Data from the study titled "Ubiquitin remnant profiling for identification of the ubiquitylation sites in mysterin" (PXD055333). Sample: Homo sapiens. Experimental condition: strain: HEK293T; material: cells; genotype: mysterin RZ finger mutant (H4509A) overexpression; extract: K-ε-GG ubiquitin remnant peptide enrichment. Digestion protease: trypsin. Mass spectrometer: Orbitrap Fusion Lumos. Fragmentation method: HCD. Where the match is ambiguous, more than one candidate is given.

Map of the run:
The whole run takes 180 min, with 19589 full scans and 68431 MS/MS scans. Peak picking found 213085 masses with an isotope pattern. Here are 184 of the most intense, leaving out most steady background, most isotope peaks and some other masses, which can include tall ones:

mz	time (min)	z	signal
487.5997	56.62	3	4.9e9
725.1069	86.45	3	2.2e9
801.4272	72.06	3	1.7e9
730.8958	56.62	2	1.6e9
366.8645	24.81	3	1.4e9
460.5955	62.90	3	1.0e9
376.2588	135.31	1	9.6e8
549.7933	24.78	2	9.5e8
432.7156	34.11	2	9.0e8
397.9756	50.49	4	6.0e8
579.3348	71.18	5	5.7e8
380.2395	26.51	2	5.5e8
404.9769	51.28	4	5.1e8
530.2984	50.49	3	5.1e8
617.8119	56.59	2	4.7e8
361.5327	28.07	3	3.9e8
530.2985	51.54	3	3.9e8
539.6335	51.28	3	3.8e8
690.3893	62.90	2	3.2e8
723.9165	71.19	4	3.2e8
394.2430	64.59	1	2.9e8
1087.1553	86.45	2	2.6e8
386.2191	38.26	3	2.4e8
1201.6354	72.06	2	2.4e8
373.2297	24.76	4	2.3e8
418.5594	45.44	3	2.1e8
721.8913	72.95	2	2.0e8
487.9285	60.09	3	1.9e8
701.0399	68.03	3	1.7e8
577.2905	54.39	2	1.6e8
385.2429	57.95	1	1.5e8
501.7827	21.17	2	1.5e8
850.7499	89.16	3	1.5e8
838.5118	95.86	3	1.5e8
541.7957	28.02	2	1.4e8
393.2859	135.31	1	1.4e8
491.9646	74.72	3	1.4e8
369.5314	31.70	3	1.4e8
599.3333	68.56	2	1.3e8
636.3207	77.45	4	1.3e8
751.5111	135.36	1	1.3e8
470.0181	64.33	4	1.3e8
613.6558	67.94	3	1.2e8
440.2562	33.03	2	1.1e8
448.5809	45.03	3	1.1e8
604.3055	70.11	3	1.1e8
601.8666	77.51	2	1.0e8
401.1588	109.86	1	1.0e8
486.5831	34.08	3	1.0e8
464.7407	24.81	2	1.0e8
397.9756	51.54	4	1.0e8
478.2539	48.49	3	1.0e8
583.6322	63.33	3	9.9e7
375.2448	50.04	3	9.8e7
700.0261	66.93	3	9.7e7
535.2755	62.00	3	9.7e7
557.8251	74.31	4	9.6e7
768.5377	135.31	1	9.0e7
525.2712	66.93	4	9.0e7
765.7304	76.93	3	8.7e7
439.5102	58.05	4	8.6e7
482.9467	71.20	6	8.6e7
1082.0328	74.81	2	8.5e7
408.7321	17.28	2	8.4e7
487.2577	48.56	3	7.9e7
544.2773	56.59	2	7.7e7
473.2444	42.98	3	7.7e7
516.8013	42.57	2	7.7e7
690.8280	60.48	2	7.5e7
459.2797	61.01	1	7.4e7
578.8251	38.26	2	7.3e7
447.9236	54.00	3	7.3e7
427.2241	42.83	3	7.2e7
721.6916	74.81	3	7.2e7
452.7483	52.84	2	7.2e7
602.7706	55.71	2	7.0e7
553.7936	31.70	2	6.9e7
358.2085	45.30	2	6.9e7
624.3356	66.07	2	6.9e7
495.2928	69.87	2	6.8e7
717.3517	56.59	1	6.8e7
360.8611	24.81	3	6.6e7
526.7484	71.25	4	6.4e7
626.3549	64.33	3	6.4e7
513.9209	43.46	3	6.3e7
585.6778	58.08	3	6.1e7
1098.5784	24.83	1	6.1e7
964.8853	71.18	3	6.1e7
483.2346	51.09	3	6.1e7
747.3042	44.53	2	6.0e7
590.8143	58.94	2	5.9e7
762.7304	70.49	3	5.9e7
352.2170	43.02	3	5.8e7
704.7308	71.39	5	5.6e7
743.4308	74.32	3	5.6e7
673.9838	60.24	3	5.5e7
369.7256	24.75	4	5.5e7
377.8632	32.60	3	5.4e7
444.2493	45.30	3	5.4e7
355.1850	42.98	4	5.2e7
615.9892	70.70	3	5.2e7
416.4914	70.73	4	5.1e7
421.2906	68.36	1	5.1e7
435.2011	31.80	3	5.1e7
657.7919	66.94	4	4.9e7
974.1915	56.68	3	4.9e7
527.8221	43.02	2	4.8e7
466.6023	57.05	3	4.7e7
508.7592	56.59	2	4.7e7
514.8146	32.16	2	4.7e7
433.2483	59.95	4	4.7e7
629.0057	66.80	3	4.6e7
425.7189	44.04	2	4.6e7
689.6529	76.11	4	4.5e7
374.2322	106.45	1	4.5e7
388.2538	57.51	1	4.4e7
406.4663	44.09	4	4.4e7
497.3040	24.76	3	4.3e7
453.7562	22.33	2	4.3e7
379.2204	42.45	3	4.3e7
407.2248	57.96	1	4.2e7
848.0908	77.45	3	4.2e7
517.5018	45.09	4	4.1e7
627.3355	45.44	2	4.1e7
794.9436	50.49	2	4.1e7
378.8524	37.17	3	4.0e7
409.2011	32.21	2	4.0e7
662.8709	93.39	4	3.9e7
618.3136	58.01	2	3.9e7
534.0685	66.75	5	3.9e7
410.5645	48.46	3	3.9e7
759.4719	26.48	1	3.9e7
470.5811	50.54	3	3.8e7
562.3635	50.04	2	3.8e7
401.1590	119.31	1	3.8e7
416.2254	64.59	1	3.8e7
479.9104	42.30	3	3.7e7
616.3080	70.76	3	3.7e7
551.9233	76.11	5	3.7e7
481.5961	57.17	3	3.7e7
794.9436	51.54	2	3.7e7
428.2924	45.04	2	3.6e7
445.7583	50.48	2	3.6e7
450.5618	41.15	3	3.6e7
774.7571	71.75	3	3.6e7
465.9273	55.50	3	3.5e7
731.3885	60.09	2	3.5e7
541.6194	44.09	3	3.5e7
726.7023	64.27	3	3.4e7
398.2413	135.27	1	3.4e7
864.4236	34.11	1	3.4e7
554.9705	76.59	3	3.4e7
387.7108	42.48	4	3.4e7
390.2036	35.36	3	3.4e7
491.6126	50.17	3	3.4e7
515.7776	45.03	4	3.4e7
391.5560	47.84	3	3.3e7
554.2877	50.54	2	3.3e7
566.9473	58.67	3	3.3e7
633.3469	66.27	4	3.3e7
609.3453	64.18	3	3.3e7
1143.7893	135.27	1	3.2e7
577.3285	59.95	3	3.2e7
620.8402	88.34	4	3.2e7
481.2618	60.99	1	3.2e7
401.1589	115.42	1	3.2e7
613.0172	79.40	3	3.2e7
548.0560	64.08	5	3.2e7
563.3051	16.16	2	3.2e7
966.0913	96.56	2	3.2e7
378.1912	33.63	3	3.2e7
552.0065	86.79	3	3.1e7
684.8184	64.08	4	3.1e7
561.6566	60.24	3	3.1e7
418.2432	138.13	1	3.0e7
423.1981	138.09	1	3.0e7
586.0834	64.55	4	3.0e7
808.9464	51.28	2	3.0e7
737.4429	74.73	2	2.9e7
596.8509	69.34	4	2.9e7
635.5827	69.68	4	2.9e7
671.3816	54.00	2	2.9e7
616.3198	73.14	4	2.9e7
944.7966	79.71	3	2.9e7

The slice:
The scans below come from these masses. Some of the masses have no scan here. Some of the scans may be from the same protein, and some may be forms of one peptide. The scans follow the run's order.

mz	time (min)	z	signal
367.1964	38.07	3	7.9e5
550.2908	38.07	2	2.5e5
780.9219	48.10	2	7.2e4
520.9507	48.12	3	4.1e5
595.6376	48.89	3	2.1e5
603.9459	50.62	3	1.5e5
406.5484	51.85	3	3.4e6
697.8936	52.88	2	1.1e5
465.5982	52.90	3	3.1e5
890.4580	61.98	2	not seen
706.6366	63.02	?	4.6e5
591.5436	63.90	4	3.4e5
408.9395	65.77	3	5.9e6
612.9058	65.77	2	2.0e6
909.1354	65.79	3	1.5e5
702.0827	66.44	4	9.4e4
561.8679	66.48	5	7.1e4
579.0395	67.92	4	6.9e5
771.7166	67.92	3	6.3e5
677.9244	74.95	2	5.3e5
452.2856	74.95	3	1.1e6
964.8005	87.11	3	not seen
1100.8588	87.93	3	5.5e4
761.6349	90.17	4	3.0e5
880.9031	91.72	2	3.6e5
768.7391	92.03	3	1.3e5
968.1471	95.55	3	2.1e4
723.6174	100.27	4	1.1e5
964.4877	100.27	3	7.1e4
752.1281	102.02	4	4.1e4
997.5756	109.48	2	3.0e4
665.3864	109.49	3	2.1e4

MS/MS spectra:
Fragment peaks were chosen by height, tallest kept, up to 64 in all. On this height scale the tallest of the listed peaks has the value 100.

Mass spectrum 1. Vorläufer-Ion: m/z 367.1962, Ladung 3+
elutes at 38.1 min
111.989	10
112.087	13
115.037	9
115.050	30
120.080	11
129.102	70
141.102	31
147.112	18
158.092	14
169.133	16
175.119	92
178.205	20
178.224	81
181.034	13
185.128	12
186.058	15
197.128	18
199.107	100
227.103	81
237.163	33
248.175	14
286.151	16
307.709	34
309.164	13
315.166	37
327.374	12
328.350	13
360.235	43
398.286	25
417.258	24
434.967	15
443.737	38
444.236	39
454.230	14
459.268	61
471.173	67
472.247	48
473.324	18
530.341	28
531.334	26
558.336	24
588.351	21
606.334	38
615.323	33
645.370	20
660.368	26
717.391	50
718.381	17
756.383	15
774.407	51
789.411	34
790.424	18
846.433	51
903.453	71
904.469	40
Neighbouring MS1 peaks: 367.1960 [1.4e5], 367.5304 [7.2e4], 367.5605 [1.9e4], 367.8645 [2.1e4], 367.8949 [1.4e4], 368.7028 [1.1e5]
Peaks accounted for:
175.12,y1 +R
417.26,y2 +K[GG]
530.34,y3 +L
645.37,y4 +D
774.41,y5 +E
903.45,y6 +E
197.13,b2 +VP
158.09,y1-NH3
454.23,b7-H2O++
169.13,a2
112.09,imm R-NH3
Assignment: VPEEDLK[GG]R
Estimated confidence: 0.99
Source protein: T-complex protein 1 subunit eta (CCT7, Q99832)

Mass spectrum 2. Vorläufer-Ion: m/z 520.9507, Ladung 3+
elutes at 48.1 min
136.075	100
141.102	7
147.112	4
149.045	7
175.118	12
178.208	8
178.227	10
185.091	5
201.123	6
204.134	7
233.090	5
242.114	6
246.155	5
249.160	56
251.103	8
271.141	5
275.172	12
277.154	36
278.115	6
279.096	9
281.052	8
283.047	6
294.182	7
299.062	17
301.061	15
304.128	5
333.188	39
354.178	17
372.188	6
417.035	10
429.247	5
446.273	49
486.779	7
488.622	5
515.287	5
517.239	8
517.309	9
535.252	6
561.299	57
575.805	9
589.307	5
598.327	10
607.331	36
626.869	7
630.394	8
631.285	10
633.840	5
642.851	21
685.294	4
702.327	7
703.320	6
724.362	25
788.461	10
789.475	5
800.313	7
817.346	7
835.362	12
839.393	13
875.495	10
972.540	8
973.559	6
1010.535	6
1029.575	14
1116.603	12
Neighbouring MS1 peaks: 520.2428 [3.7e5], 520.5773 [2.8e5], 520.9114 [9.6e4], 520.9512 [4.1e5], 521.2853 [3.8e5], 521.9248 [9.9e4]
Peaks accounted for:
147.11,y1 +K
204.13,y2 +G
275.17,y3 +A
517.31,y4 +K[GG]
630.39,y5 +L
788.46,y7 +GT
875.50,y8 +S
972.54,y9 +P
486.78,y9++
1029.58,y10 +G
515.29,y10++
1116.60,y11 +S
607.33,y12++ +P
642.85,y13++ +A
277.15,b2 +YL
589.31,b6
429.25,y8-H2O++
598.33,y12-H2O++
633.84,y13-H2O++
249.16,a2
561.30,a6
185.09,internal PS
242.11,internal PSG
136.08,imm Y
Assignment: YLAPSGPSGTLK[GG]AGK
Estimated confidence: 0.99
Source protein: Fascin (FSCN1, Q16658)

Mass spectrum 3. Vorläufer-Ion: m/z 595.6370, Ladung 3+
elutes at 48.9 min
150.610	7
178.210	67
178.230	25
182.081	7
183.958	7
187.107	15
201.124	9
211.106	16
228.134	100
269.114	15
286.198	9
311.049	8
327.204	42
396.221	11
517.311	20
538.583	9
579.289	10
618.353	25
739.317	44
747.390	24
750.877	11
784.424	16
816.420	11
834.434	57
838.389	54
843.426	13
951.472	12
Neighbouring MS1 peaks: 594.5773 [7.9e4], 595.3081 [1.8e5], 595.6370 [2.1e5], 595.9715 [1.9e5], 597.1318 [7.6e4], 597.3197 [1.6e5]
Peaks accounted for:
517.31,y4
618.35,y5 +T
747.39,y6 +E
834.43,y7 +S
579.29,b5
739.32,b6 +C[Carbamidomethyl]
838.39,b7 +V
951.47,b8 +I
816.42,y7-H2O
211.11,b2-H2O
201.12,a2
228.13,internal LN
Assignment: DLNHVC[Carbamidomethyl]VISETGK[GG]AK
Estimated confidence: 0.95
Source protein: Hypoxanthine-guanine phosphoribosyltransferase (HPRT1, P00492)

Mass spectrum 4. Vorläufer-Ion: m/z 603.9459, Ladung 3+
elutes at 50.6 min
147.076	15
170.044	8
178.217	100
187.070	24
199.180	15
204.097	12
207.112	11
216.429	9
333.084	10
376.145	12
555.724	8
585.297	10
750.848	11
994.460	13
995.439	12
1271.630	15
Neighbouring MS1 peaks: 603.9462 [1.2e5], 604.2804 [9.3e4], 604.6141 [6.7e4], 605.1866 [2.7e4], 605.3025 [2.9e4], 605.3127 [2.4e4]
Peaks accounted for: nothing assigned
Assignment: not identified

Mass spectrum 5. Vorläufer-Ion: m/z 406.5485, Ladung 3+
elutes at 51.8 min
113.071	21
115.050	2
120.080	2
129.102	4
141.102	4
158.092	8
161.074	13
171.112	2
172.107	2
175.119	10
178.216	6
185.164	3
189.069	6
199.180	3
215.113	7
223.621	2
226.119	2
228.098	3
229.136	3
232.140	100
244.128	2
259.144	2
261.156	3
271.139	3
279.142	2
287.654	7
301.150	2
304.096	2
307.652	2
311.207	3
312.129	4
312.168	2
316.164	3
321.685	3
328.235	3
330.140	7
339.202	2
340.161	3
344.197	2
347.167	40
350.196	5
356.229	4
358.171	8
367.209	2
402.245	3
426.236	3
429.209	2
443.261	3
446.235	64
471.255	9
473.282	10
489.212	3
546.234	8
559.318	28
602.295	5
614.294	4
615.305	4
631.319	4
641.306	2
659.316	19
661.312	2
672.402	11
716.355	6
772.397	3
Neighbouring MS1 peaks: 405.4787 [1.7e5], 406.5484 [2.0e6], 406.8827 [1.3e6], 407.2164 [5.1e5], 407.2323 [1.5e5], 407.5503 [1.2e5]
Peaks accounted for:
175.12,y1 +R
232.14,y2 +G
347.17,y3 +D
446.24,y4 +V
223.62,y4++
559.32,y5 +I
672.40,y6 +L
189.07,b2 +GM
304.10,b3 +D
546.23,b4 +K[GG]
659.32,b5 +L
772.40,b6 +I
158.09,y1-NH3
215.11,y2-NH3
330.14,y3-NH3
429.21,y4-NH3
641.31,b5-H2O
161.07,a2
631.32,a5
328.24,internal K[GG]L-CO
356.23,internal K[GG]L
358.17,internal DK[GG]
471.26,internal DK[GG]L
489.21,internal MDK[GG]
602.30,internal MDK[GG]L
Assignment: GMDK[GG]LIVDGR
Estimated confidence: 0.99
Source protein: T-complex protein 1 subunit eta (CCT7, Q99832)

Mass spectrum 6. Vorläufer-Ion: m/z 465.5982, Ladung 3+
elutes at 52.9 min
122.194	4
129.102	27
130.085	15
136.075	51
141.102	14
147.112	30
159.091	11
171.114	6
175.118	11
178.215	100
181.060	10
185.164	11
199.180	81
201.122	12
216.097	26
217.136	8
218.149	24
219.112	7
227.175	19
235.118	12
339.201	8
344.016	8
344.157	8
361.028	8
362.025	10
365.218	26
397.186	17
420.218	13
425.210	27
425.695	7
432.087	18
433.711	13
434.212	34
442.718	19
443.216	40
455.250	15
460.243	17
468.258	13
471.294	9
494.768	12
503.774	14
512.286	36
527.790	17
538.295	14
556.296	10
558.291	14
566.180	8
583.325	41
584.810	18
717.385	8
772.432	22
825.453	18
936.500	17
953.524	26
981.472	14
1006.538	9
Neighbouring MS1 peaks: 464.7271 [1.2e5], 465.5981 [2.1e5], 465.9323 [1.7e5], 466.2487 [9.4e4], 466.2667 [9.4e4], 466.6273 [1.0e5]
Peaks accounted for:
147.11,y1 +K
218.15,y2 +A
365.22,y3 +F
512.29,y4 +F
583.33,y5 +A
825.45,y6 +K[GG]
953.52,y7 +Q
584.81,y9++ +SQ
227.18,b2 +LI
129.10,y1-H2O
130.09,y1-NH3
201.12,y2-NH3
936.50,y7-NH3
199.18,a2
344.16,internal SQQ
Assignment: LISQQK[GG]AFFAK
Estimated confidence: 0.99
Source protein: T-complex protein 1 subunit eta (CCT7, Q99832)

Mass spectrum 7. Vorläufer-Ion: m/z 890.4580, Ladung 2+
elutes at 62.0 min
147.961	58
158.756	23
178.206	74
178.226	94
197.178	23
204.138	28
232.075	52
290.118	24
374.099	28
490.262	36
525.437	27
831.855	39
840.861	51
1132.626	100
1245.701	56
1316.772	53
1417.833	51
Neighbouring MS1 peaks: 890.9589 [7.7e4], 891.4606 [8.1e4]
Peaks accounted for:
490.26,y4
1132.63,y9
1245.70,y10 +L
1316.77,y11 +A
232.08,b2 +C[Carbamidomethyl]A
Assignment: C[Carbamidomethyl]AMTALSSK[GG]LISQQK
Estimated confidence: 0.90
Source protein: T-complex protein 1 subunit eta (CCT7, Q99832)

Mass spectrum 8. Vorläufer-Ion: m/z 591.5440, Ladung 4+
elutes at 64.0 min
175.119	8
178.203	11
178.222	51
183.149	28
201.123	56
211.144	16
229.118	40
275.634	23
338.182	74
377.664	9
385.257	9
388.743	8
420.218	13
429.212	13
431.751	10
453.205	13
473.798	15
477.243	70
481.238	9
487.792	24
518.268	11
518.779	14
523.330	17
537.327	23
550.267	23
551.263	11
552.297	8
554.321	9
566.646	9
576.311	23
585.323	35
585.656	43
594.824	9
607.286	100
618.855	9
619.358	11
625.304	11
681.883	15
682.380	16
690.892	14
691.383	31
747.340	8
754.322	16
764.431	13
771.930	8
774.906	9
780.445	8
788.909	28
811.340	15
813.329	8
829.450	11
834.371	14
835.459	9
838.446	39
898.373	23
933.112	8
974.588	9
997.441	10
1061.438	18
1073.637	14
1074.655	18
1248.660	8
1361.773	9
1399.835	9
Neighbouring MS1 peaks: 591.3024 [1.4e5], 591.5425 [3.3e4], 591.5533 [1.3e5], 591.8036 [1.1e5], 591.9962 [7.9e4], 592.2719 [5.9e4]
Peaks accounted for: nothing assigned
Assignment: no reliable match

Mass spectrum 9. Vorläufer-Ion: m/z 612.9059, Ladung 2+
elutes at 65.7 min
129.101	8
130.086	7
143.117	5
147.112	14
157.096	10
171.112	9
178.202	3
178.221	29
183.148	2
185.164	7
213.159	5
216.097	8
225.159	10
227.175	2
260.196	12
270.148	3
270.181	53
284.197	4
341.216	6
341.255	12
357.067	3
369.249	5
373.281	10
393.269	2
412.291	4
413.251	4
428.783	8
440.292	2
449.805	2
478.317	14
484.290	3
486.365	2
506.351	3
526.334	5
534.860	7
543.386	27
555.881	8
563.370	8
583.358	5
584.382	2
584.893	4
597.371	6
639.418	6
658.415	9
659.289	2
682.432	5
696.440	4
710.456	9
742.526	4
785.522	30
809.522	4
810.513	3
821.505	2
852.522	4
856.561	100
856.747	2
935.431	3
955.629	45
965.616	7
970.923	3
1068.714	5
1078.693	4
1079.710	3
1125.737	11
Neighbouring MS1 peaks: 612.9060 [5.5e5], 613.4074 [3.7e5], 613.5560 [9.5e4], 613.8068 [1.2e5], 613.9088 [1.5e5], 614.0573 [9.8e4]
Peaks accounted for:
147.11,y1 +K
260.20,y2 +L
373.28,y3 +L
486.37,y4 +L
543.39,y5 +G
785.52,y6 +K[GG]
393.27,y6++
856.56,y7 +A
428.78,y7++
955.63,y8 +V
478.32,y8++
1068.71,y9 +L
534.86,y9++
1125.74,y10 +G
563.37,y10++
157.10,b2 +VG
270.18,b3 +L
369.25,b4 +V
682.43,b6 +AK[GG]
852.52,b8 +GL
965.62,b9 +L
1078.69,b10 +L
130.09,y1-NH3
129.10,a2
341.26,a4
143.12,internal GL-CO
171.11,internal GL
185.16,internal LV-CO
213.16,internal LV
227.18,internal LL
284.20,internal LVA
341.22,internal GLVA
413.25,internal VAK[GG]
484.29,internal AK[GG]GL
526.33,internal LVAK[GG]
Assignment: VGLVAK[GG]GLLLK
Estimated confidence: 0.99
Source protein: Interleukin enhancer-binding factor 3 (ILF3, Q12906)

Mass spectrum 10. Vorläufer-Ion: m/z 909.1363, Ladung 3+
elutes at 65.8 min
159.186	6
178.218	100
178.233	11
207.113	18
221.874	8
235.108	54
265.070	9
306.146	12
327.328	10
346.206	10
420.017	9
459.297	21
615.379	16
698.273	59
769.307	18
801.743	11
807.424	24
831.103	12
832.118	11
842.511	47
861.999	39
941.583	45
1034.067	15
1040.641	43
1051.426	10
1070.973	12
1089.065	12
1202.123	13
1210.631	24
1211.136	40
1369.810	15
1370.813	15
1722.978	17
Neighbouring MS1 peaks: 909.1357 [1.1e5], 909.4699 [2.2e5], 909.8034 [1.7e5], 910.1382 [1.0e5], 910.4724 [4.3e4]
Peaks accounted for:
346.21,y3 +AQK
459.30,y4 +L
615.38,y6 +GV
842.51,y8 +NL
941.58,y9 +V
1040.64,y10 +V
1369.81,y12 +SK[GG]
1722.98,y15 +PQQ
862.00,y15++
1210.63,y21++
807.42,y21+++
831.10,y22+++ +A
235.11,b2 +YA
306.15,b3 +A
1089.07,y19-NH3++
1202.12,y21-NH3++
207.11,a2
698.27,internal PEQNND
1211.14,y21++ isotope
1370.81,y12 isotope
Assignment: YAAPEQNNDPQQSK[GG]VVNLGVLAQK
Estimated confidence: 0.90
Source protein: WD repeat-containing protein 36 (WDR36, Q8NI36)

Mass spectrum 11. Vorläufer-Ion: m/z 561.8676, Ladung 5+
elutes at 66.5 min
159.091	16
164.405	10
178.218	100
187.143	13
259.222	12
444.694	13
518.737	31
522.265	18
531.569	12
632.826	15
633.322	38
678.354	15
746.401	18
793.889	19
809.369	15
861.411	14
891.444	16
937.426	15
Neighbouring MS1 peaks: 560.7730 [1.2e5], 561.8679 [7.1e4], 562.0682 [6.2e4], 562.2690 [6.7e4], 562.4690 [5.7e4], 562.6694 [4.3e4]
Peaks accounted for:
633.32,y4
746.40,y5 +L
891.44,y14++
809.37,b8
937.43,b10 +AG
159.09,imm W
Assignment: TDGHPVMAAGSPC[Carbamidomethyl]GHIGLWDLEDK[GG]K
Estimated confidence: 0.40
Not ruled out: TDGHPVMAAGSPC[Carbamidomethyl]GHIGLWDLEDKK[GG] 0.15
Same sequence; the site is what is uncertain.
Source protein: WD repeat-containing protein 36 (WDR36, Q8NI36), if the peptide is right

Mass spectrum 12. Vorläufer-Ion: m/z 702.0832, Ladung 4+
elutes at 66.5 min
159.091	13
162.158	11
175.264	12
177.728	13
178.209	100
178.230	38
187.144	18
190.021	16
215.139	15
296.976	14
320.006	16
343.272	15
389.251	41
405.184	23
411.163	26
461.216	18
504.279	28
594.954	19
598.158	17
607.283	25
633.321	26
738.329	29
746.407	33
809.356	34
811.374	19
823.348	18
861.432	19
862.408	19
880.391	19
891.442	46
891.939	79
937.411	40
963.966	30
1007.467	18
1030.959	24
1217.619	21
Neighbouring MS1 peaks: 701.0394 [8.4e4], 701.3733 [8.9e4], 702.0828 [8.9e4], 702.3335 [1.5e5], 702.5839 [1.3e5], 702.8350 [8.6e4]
Peaks accounted for:
389.25,y2 +K[GG]K
504.28,y3 +D
633.32,y4 +E
746.41,y5 +L
861.43,y6 +D
1217.62,y9 +GLW
891.44,y14++
411.16,b4
607.28,b6 +PV
738.33,b7 +M
809.36,b8 +A
405.18,b8++
880.39,b9 +A
937.41,b10 +G
823.35,b17++
159.09,imm W
891.94,y14++ isotope
Assignment: TDGHPVMAAGSPC[Carbamidomethyl]GHIGLWDLEDK[GG]K
Estimated confidence: 0.98
Source protein: WD repeat-containing protein 36 (WDR36, Q8NI36)

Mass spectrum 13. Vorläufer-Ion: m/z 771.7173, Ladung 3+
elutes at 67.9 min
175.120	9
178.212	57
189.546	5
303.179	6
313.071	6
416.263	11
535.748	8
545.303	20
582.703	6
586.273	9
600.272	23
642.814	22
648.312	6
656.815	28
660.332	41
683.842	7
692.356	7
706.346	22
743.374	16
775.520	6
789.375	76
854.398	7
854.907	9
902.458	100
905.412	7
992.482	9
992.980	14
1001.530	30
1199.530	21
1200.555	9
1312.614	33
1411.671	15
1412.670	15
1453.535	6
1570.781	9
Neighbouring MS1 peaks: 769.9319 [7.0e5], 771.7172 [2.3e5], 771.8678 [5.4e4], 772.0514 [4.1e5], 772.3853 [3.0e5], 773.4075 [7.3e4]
Peaks accounted for:
175.12,y1 +R
303.18,y2 +Q
416.26,y3 +L
545.30,y4 +E
660.33,y5 +D
789.38,y6 +E
902.46,y7 +L
1001.53,y8 +V
1570.78,y13
854.40,y14++ +H
992.48,y16++ +YI
743.37,b5
535.75,b8++ +PDD
1199.53,b9 +E
600.27,b9++
1312.61,b10 +L
656.82,b10++
1411.67,b11 +V
706.35,b11++
854.91,y14++ isotope
992.98,y16++ isotope
1412.67,b11 isotope
Assignment: SK[GG]YIHPDDELVLEDELQR
Estimated confidence: 0.99
Source protein: DNA polymerase delta subunit 2 (POLD2, P49005)

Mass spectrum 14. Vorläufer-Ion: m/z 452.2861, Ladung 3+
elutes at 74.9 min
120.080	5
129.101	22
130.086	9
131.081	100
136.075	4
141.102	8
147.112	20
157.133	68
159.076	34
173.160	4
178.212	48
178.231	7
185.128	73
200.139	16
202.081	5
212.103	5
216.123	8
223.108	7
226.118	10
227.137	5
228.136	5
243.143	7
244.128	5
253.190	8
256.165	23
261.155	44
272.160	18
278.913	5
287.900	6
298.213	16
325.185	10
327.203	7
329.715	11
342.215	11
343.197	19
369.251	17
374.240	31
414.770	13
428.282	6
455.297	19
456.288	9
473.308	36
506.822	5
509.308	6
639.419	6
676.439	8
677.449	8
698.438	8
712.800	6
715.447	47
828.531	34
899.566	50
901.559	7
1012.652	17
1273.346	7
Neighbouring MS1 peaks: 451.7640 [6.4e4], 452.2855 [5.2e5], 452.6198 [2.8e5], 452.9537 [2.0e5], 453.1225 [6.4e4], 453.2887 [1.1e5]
Peaks accounted for:
147.11,y1 +K
261.16,y2 +N
131.08,y2++
374.24,y3 +L
473.31,y4 +V
715.45,y5 +K[GG]
828.53,y6 +I
414.77,y6++
899.57,y7 +A
1012.65,y8 +L
506.82,y8++
159.08,b2 +SA
272.16,b3 +L
343.20,b4 +A
456.29,b5 +L
129.10,y1-H2O
130.09,y1-NH3
243.14,y2-H2O
244.13,y2-NH3
455.30,y4-H2O
325.19,b4-H2O
509.31,b6-H2O
157.13,internal AL-CO
185.13,internal AL
200.14,internal LN-CO
228.14,internal LN
256.17,internal ALA
298.21,internal LAL
327.20,internal VLN
342.22,internal K[GG]V
369.25,internal ALAL
Assignment: SALALAIK[GG]VLNK
Estimated confidence: 0.99
Source protein: Proteasome subunit alpha type-4 (PSMA4, P25789)

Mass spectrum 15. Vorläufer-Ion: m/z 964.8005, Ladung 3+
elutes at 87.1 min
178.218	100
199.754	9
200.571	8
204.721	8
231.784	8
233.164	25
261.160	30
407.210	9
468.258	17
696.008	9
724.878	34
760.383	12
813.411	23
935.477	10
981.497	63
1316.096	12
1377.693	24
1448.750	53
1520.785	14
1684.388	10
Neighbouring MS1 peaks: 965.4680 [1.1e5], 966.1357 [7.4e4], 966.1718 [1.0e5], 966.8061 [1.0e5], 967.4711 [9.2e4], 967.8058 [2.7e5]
Peaks accounted for:
813.41,y7
407.21,y7++
981.50,y9 +PA
1448.75,y12 +PQK[GG]
724.88,y12++
261.16,b2 +FL
233.16,a2
468.26,internal PQK[GG]
Assignment: FLVEDYC[Carbamidomethyl]FADLAPQK[GG]PAPPLDTDR
Estimated confidence: 0.60
Source protein: DNA polymerase delta subunit 2 (POLD2, P49005), if the peptide is right

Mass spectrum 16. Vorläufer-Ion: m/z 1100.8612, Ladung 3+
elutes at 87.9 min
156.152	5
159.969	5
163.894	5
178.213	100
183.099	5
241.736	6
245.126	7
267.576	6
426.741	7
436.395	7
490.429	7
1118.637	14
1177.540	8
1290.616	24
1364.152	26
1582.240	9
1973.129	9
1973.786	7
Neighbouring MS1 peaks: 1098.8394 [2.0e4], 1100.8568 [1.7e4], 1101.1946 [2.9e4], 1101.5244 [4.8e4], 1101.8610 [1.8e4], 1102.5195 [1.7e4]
Peaks accounted for:
1118.64,y9
1177.54,y19++
1290.62,y21++ +PE
1364.15,y22++ +F
Assignment: TDPFIFPEC[Carbamidomethyl]PHVYFC[Carbamidomethyl]GNTPSFGSK[GG]IIR
Estimated confidence: 0.60
Source protein: DNA polymerase delta subunit 2 (POLD2, P49005), if the peptide is right

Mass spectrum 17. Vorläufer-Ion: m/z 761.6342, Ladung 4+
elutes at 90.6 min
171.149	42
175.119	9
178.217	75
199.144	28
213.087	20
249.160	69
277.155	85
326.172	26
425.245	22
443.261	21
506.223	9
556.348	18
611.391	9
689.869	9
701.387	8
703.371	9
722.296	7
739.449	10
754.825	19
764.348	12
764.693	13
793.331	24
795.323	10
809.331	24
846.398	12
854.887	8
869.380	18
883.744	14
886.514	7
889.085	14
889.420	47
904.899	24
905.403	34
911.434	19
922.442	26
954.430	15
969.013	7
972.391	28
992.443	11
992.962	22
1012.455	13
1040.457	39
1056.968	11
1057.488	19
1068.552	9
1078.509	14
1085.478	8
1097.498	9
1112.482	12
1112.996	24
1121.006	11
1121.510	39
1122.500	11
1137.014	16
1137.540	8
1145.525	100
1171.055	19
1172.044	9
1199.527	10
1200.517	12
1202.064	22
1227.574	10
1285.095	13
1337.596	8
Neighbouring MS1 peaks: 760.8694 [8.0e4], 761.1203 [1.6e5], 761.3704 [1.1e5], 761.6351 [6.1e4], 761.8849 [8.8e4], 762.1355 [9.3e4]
Peaks accounted for:
175.12,y1 +R
1012.46,y8
754.83,y12++
869.38,y14++ +TQ
904.90,y15++ +A
954.43,y16++ +V
1040.46,y18++ +GD
1145.53,y20++ +PI
1202.06,y21++ +L
911.43,y23+++ +SK[GG]
199.14,b2 +VV
1137.01,y20-NH3++
171.15,a2
443.26,internal LSK[GG]
556.35,internal LSK[GG]L
905.40,y15++ isotope
Assignment: VVLSK[GG]LPIGDVATQYFADRDMFC[Carbamidomethyl]AGR
Estimated confidence: 0.90
Source protein: T-complex protein 1 subunit eta (CCT7, Q99832)

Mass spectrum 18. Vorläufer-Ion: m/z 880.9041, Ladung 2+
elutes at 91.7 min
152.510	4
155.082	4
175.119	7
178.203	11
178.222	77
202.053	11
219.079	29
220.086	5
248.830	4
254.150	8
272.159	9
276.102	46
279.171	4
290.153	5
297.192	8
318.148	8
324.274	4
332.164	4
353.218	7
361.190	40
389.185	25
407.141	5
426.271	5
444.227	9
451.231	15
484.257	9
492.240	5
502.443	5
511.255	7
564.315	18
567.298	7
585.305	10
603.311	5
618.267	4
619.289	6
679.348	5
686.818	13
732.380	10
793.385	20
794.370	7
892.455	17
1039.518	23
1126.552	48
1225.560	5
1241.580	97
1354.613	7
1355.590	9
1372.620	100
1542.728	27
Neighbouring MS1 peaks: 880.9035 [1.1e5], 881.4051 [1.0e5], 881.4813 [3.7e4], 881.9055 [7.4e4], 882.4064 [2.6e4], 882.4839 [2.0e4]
Peaks accounted for: nothing assigned
Assignment: not identified

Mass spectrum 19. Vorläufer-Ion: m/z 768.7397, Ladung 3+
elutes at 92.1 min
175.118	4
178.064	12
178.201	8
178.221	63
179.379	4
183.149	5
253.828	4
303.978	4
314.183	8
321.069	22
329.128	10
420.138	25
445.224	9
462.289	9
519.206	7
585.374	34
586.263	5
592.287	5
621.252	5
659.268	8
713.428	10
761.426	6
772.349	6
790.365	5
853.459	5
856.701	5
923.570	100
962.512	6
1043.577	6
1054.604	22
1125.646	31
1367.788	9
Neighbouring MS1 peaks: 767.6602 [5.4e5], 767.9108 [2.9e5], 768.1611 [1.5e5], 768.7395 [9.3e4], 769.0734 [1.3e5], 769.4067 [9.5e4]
Peaks accounted for:
175.12,y1 +R
585.37,y5
713.43,y6 +Q
923.57,y8 +PL
462.29,y8++
1054.60,y9 +M
1125.65,y10 +A
1367.79,y11 +K[GG]
321.07,b2 +C[Carbamidomethyl]C[Carbamidomethyl]
420.14,b3 +V
519.21,b4 +V
790.37,b7 +GTL
659.27,b6-H2O
772.35,b7-H2O
314.18,internal K[GG]A
445.22,internal K[GG]AM
Assignment: C[Carbamidomethyl]C[Carbamidomethyl]VVGTLFK[GG]AMPLQPSILR
Estimated confidence: 0.99
Source protein: DNA polymerase delta subunit 2 (POLD2, P49005)

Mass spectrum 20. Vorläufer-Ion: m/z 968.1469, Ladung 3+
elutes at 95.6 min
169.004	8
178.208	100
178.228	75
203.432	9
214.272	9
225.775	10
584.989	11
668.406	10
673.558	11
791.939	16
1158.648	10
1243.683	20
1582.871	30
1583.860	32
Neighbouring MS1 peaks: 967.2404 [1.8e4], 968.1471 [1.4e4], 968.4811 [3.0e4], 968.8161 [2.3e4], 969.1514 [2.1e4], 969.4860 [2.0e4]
Peaks accounted for:
1243.68,y10
1582.87,y13 +PEL
791.94,y13++
Assignment: QQADFDDLC[Carbamidomethyl]NLPELTEGNLLK[GG]NLK
Estimated confidence: 0.45
Not ruled out: QQADFDDLC[Carbamidomethyl]NLPELTEGNLLKNLK[GG] 0.10
Same sequence; the site is what is uncertain.
Source protein: Unconventional myosin-IXb (MYO9B, Q13459), if the peptide is right

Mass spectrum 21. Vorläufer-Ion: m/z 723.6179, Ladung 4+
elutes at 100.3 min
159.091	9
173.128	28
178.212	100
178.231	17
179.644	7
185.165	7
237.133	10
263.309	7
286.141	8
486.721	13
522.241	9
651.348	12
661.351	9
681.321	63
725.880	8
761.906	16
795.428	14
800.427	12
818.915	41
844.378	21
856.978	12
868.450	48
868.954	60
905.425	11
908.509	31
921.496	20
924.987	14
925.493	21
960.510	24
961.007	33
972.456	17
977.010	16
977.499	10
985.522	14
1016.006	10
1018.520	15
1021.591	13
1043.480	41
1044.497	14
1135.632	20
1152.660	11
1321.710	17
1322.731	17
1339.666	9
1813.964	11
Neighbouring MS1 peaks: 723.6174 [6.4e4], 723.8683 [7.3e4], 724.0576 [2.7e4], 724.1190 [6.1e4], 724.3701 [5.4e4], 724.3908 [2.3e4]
Peaks accounted for:
795.43,y6
908.51,y7 +L
1021.59,y8 +I
1135.63,y9 +N
1321.71,y10 +W
661.35,y10++
725.88,y11++ +E
818.92,y13++ +DA
868.45,y14++ +V
924.99,y15++ +I
960.51,y16++ +A
237.13,b2 +VH
681.32,b6
844.38,b7 +Y
972.46,b8 +Q
486.72,b8++
1043.48,b9 +A
522.24,b9++
1016.01,y17-NH3++
286.14,internal VDA
159.09,imm W
868.95,y14++ isotope
925.49,y15++ isotope
961.01,y16++ isotope
Assignment: VHTVEDYQAIVDAEWNILYDKLEK
Estimated confidence: 0.99
Source protein: T-complex protein 1 subunit eta (CCT7, Q99832)

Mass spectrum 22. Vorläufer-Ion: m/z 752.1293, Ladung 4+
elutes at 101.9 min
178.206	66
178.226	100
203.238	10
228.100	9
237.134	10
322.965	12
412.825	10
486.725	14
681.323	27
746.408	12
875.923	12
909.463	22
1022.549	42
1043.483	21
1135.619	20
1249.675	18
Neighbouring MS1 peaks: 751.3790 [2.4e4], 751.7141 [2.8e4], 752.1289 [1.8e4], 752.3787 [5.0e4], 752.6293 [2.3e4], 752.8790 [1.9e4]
Relative to scan 21, the neutral mass is about 114.05 Da heavier. Recurring here: scan 21's b2, b6, b8++ and b9. Moved by the same mass, divided by the ion's charge: scan 21's y6 to 909.46, y7 to 1022.55, y8 to 1135.62, y9 to 1249.68, y13++ to 875.92.
Peaks accounted for:
746.41,y5
909.46,y6 +Y
1022.55,y7 +L
1135.62,y8 +I
1249.68,y9 +N
875.92,y13++
237.13,b2 +VH
681.32,b6
486.73,b8++ +YQ
1043.48,b9 +A
Assignment: VHTVEDYQAIVDAEWNILYDK[GG]LEK
Estimated confidence: 0.90
Source protein: T-complex protein 1 subunit eta (CCT7, Q99832)

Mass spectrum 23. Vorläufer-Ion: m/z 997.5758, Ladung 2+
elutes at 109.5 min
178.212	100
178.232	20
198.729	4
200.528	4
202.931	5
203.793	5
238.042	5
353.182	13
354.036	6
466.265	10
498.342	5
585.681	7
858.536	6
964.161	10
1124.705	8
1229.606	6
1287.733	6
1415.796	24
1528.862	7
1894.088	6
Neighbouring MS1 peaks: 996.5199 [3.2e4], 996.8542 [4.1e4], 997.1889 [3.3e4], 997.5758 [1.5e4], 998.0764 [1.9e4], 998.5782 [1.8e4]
Peaks accounted for:
498.34,y4
1287.73,y10
1415.80,y12 +GA
1528.86,y13 +I
353.18,b3 +[Gln->pyro-Glu]-QQL
466.27,b4 +L
Assignment: [Gln->pyro-Glu]-QQLLIGAYAK[GG]ALEIIPR
Estimated confidence: 0.90
Source protein: T-complex protein 1 subunit eta (CCT7, Q99832)

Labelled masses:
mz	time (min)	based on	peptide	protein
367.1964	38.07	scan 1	VPEEDLK[GG]R	CCT7
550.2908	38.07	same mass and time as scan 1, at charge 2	VPEEDLK[GG]R	CCT7
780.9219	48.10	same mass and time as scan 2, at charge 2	YLAPSGPSGTLK[GG]AGK	FSCN1
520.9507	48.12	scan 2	YLAPSGPSGTLK[GG]AGK	FSCN1
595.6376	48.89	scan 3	DLNHVC[Carbamidomethyl]VISETGK[GG]AK	HPRT1
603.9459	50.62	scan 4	not assigned	-
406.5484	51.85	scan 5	GMDK[GG]LIVDGR	CCT7
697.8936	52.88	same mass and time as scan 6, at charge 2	LISQQK[GG]AFFAK	CCT7
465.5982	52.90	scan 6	LISQQK[GG]AFFAK	CCT7
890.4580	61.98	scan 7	C[Carbamidomethyl]AMTALSSK[GG]LISQQK	CCT7
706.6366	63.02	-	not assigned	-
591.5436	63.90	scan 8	not assigned	-
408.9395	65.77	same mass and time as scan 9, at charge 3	VGLVAK[GG]GLLLK	ILF3
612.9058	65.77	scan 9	VGLVAK[GG]GLLLK	ILF3
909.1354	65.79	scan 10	YAAPEQNNDPQQSK[GG]VVNLGVLAQK	WDR36
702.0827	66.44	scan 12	TDGHPVMAAGSPC[Carbamidomethyl]GHIGLWDLEDK[GG]K	WDR36
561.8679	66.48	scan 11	TDGHPVMAAGSPC[Carbamidomethyl]GHIGLWDLEDK[GG]K (only a guess)	WDR36, if the peptide is right
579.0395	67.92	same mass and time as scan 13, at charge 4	SK[GG]YIHPDDELVLEDELQR	POLD2
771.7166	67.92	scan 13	SK[GG]YIHPDDELVLEDELQR	POLD2
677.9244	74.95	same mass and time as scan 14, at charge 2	SALALAIK[GG]VLNK	PSMA4
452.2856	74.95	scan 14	SALALAIK[GG]VLNK	PSMA4
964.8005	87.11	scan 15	FLVEDYC[Carbamidomethyl]FADLAPQK[GG]PAPPLDTDR (uncertain)	POLD2, if the peptide is right
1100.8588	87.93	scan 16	TDPFIFPEC[Carbamidomethyl]PHVYFC[Carbamidomethyl]GNTPSFGSK[GG]IIR (uncertain)	POLD2, if the peptide is right
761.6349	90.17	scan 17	VVLSK[GG]LPIGDVATQYFADRDMFC[Carbamidomethyl]AGR	CCT7
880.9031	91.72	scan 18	not assigned	-
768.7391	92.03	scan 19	C[Carbamidomethyl]C[Carbamidomethyl]VVGTLFK[GG]AMPLQPSILR	POLD2
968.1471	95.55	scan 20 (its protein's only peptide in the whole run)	QQADFDDLC[Carbamidomethyl]NLPELTEGNLLK[GG]NLK (only a guess)	MYO9B, if the peptide is right (rests on one peptide)
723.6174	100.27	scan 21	VHTVEDYQAIVDAEWNILYDKLEK	CCT7
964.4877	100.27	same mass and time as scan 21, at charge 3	VHTVEDYQAIVDAEWNILYDKLEK	CCT7
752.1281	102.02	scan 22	VHTVEDYQAIVDAEWNILYDK[GG]LEK	CCT7
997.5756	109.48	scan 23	[Gln->pyro-Glu]-QQLLIGAYAK[GG]ALEIIPR	CCT7
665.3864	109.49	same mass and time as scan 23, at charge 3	[Gln->pyro-Glu]-QQLLIGAYAK[GG]ALEIIPR	CCT7

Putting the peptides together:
- Scans 1, 5, 6, 7, 17, 21, 22 and 23: 7 peptides of T-complex protein 1 subunit eta (CCT7, Q99832). These scans cover residues 44-53, 158-177, 257-280, 288-321 and 431-447 of its 543 residues.
- Scans 10 and 12: 2 peptides of WD repeat-containing protein 36 (WDR36, Q8NI36). These scans cover residues 243-267 and 745-768 of its 895 residues. Scan 11 may belong here too.
- Scans 13 and 19: 2 peptides of DNA polymerase delta subunit 2 (POLD2, P49005). These scans cover residues 91-109 and 124-141 of its 469 residues. Scans 15 and 16 may belong here too.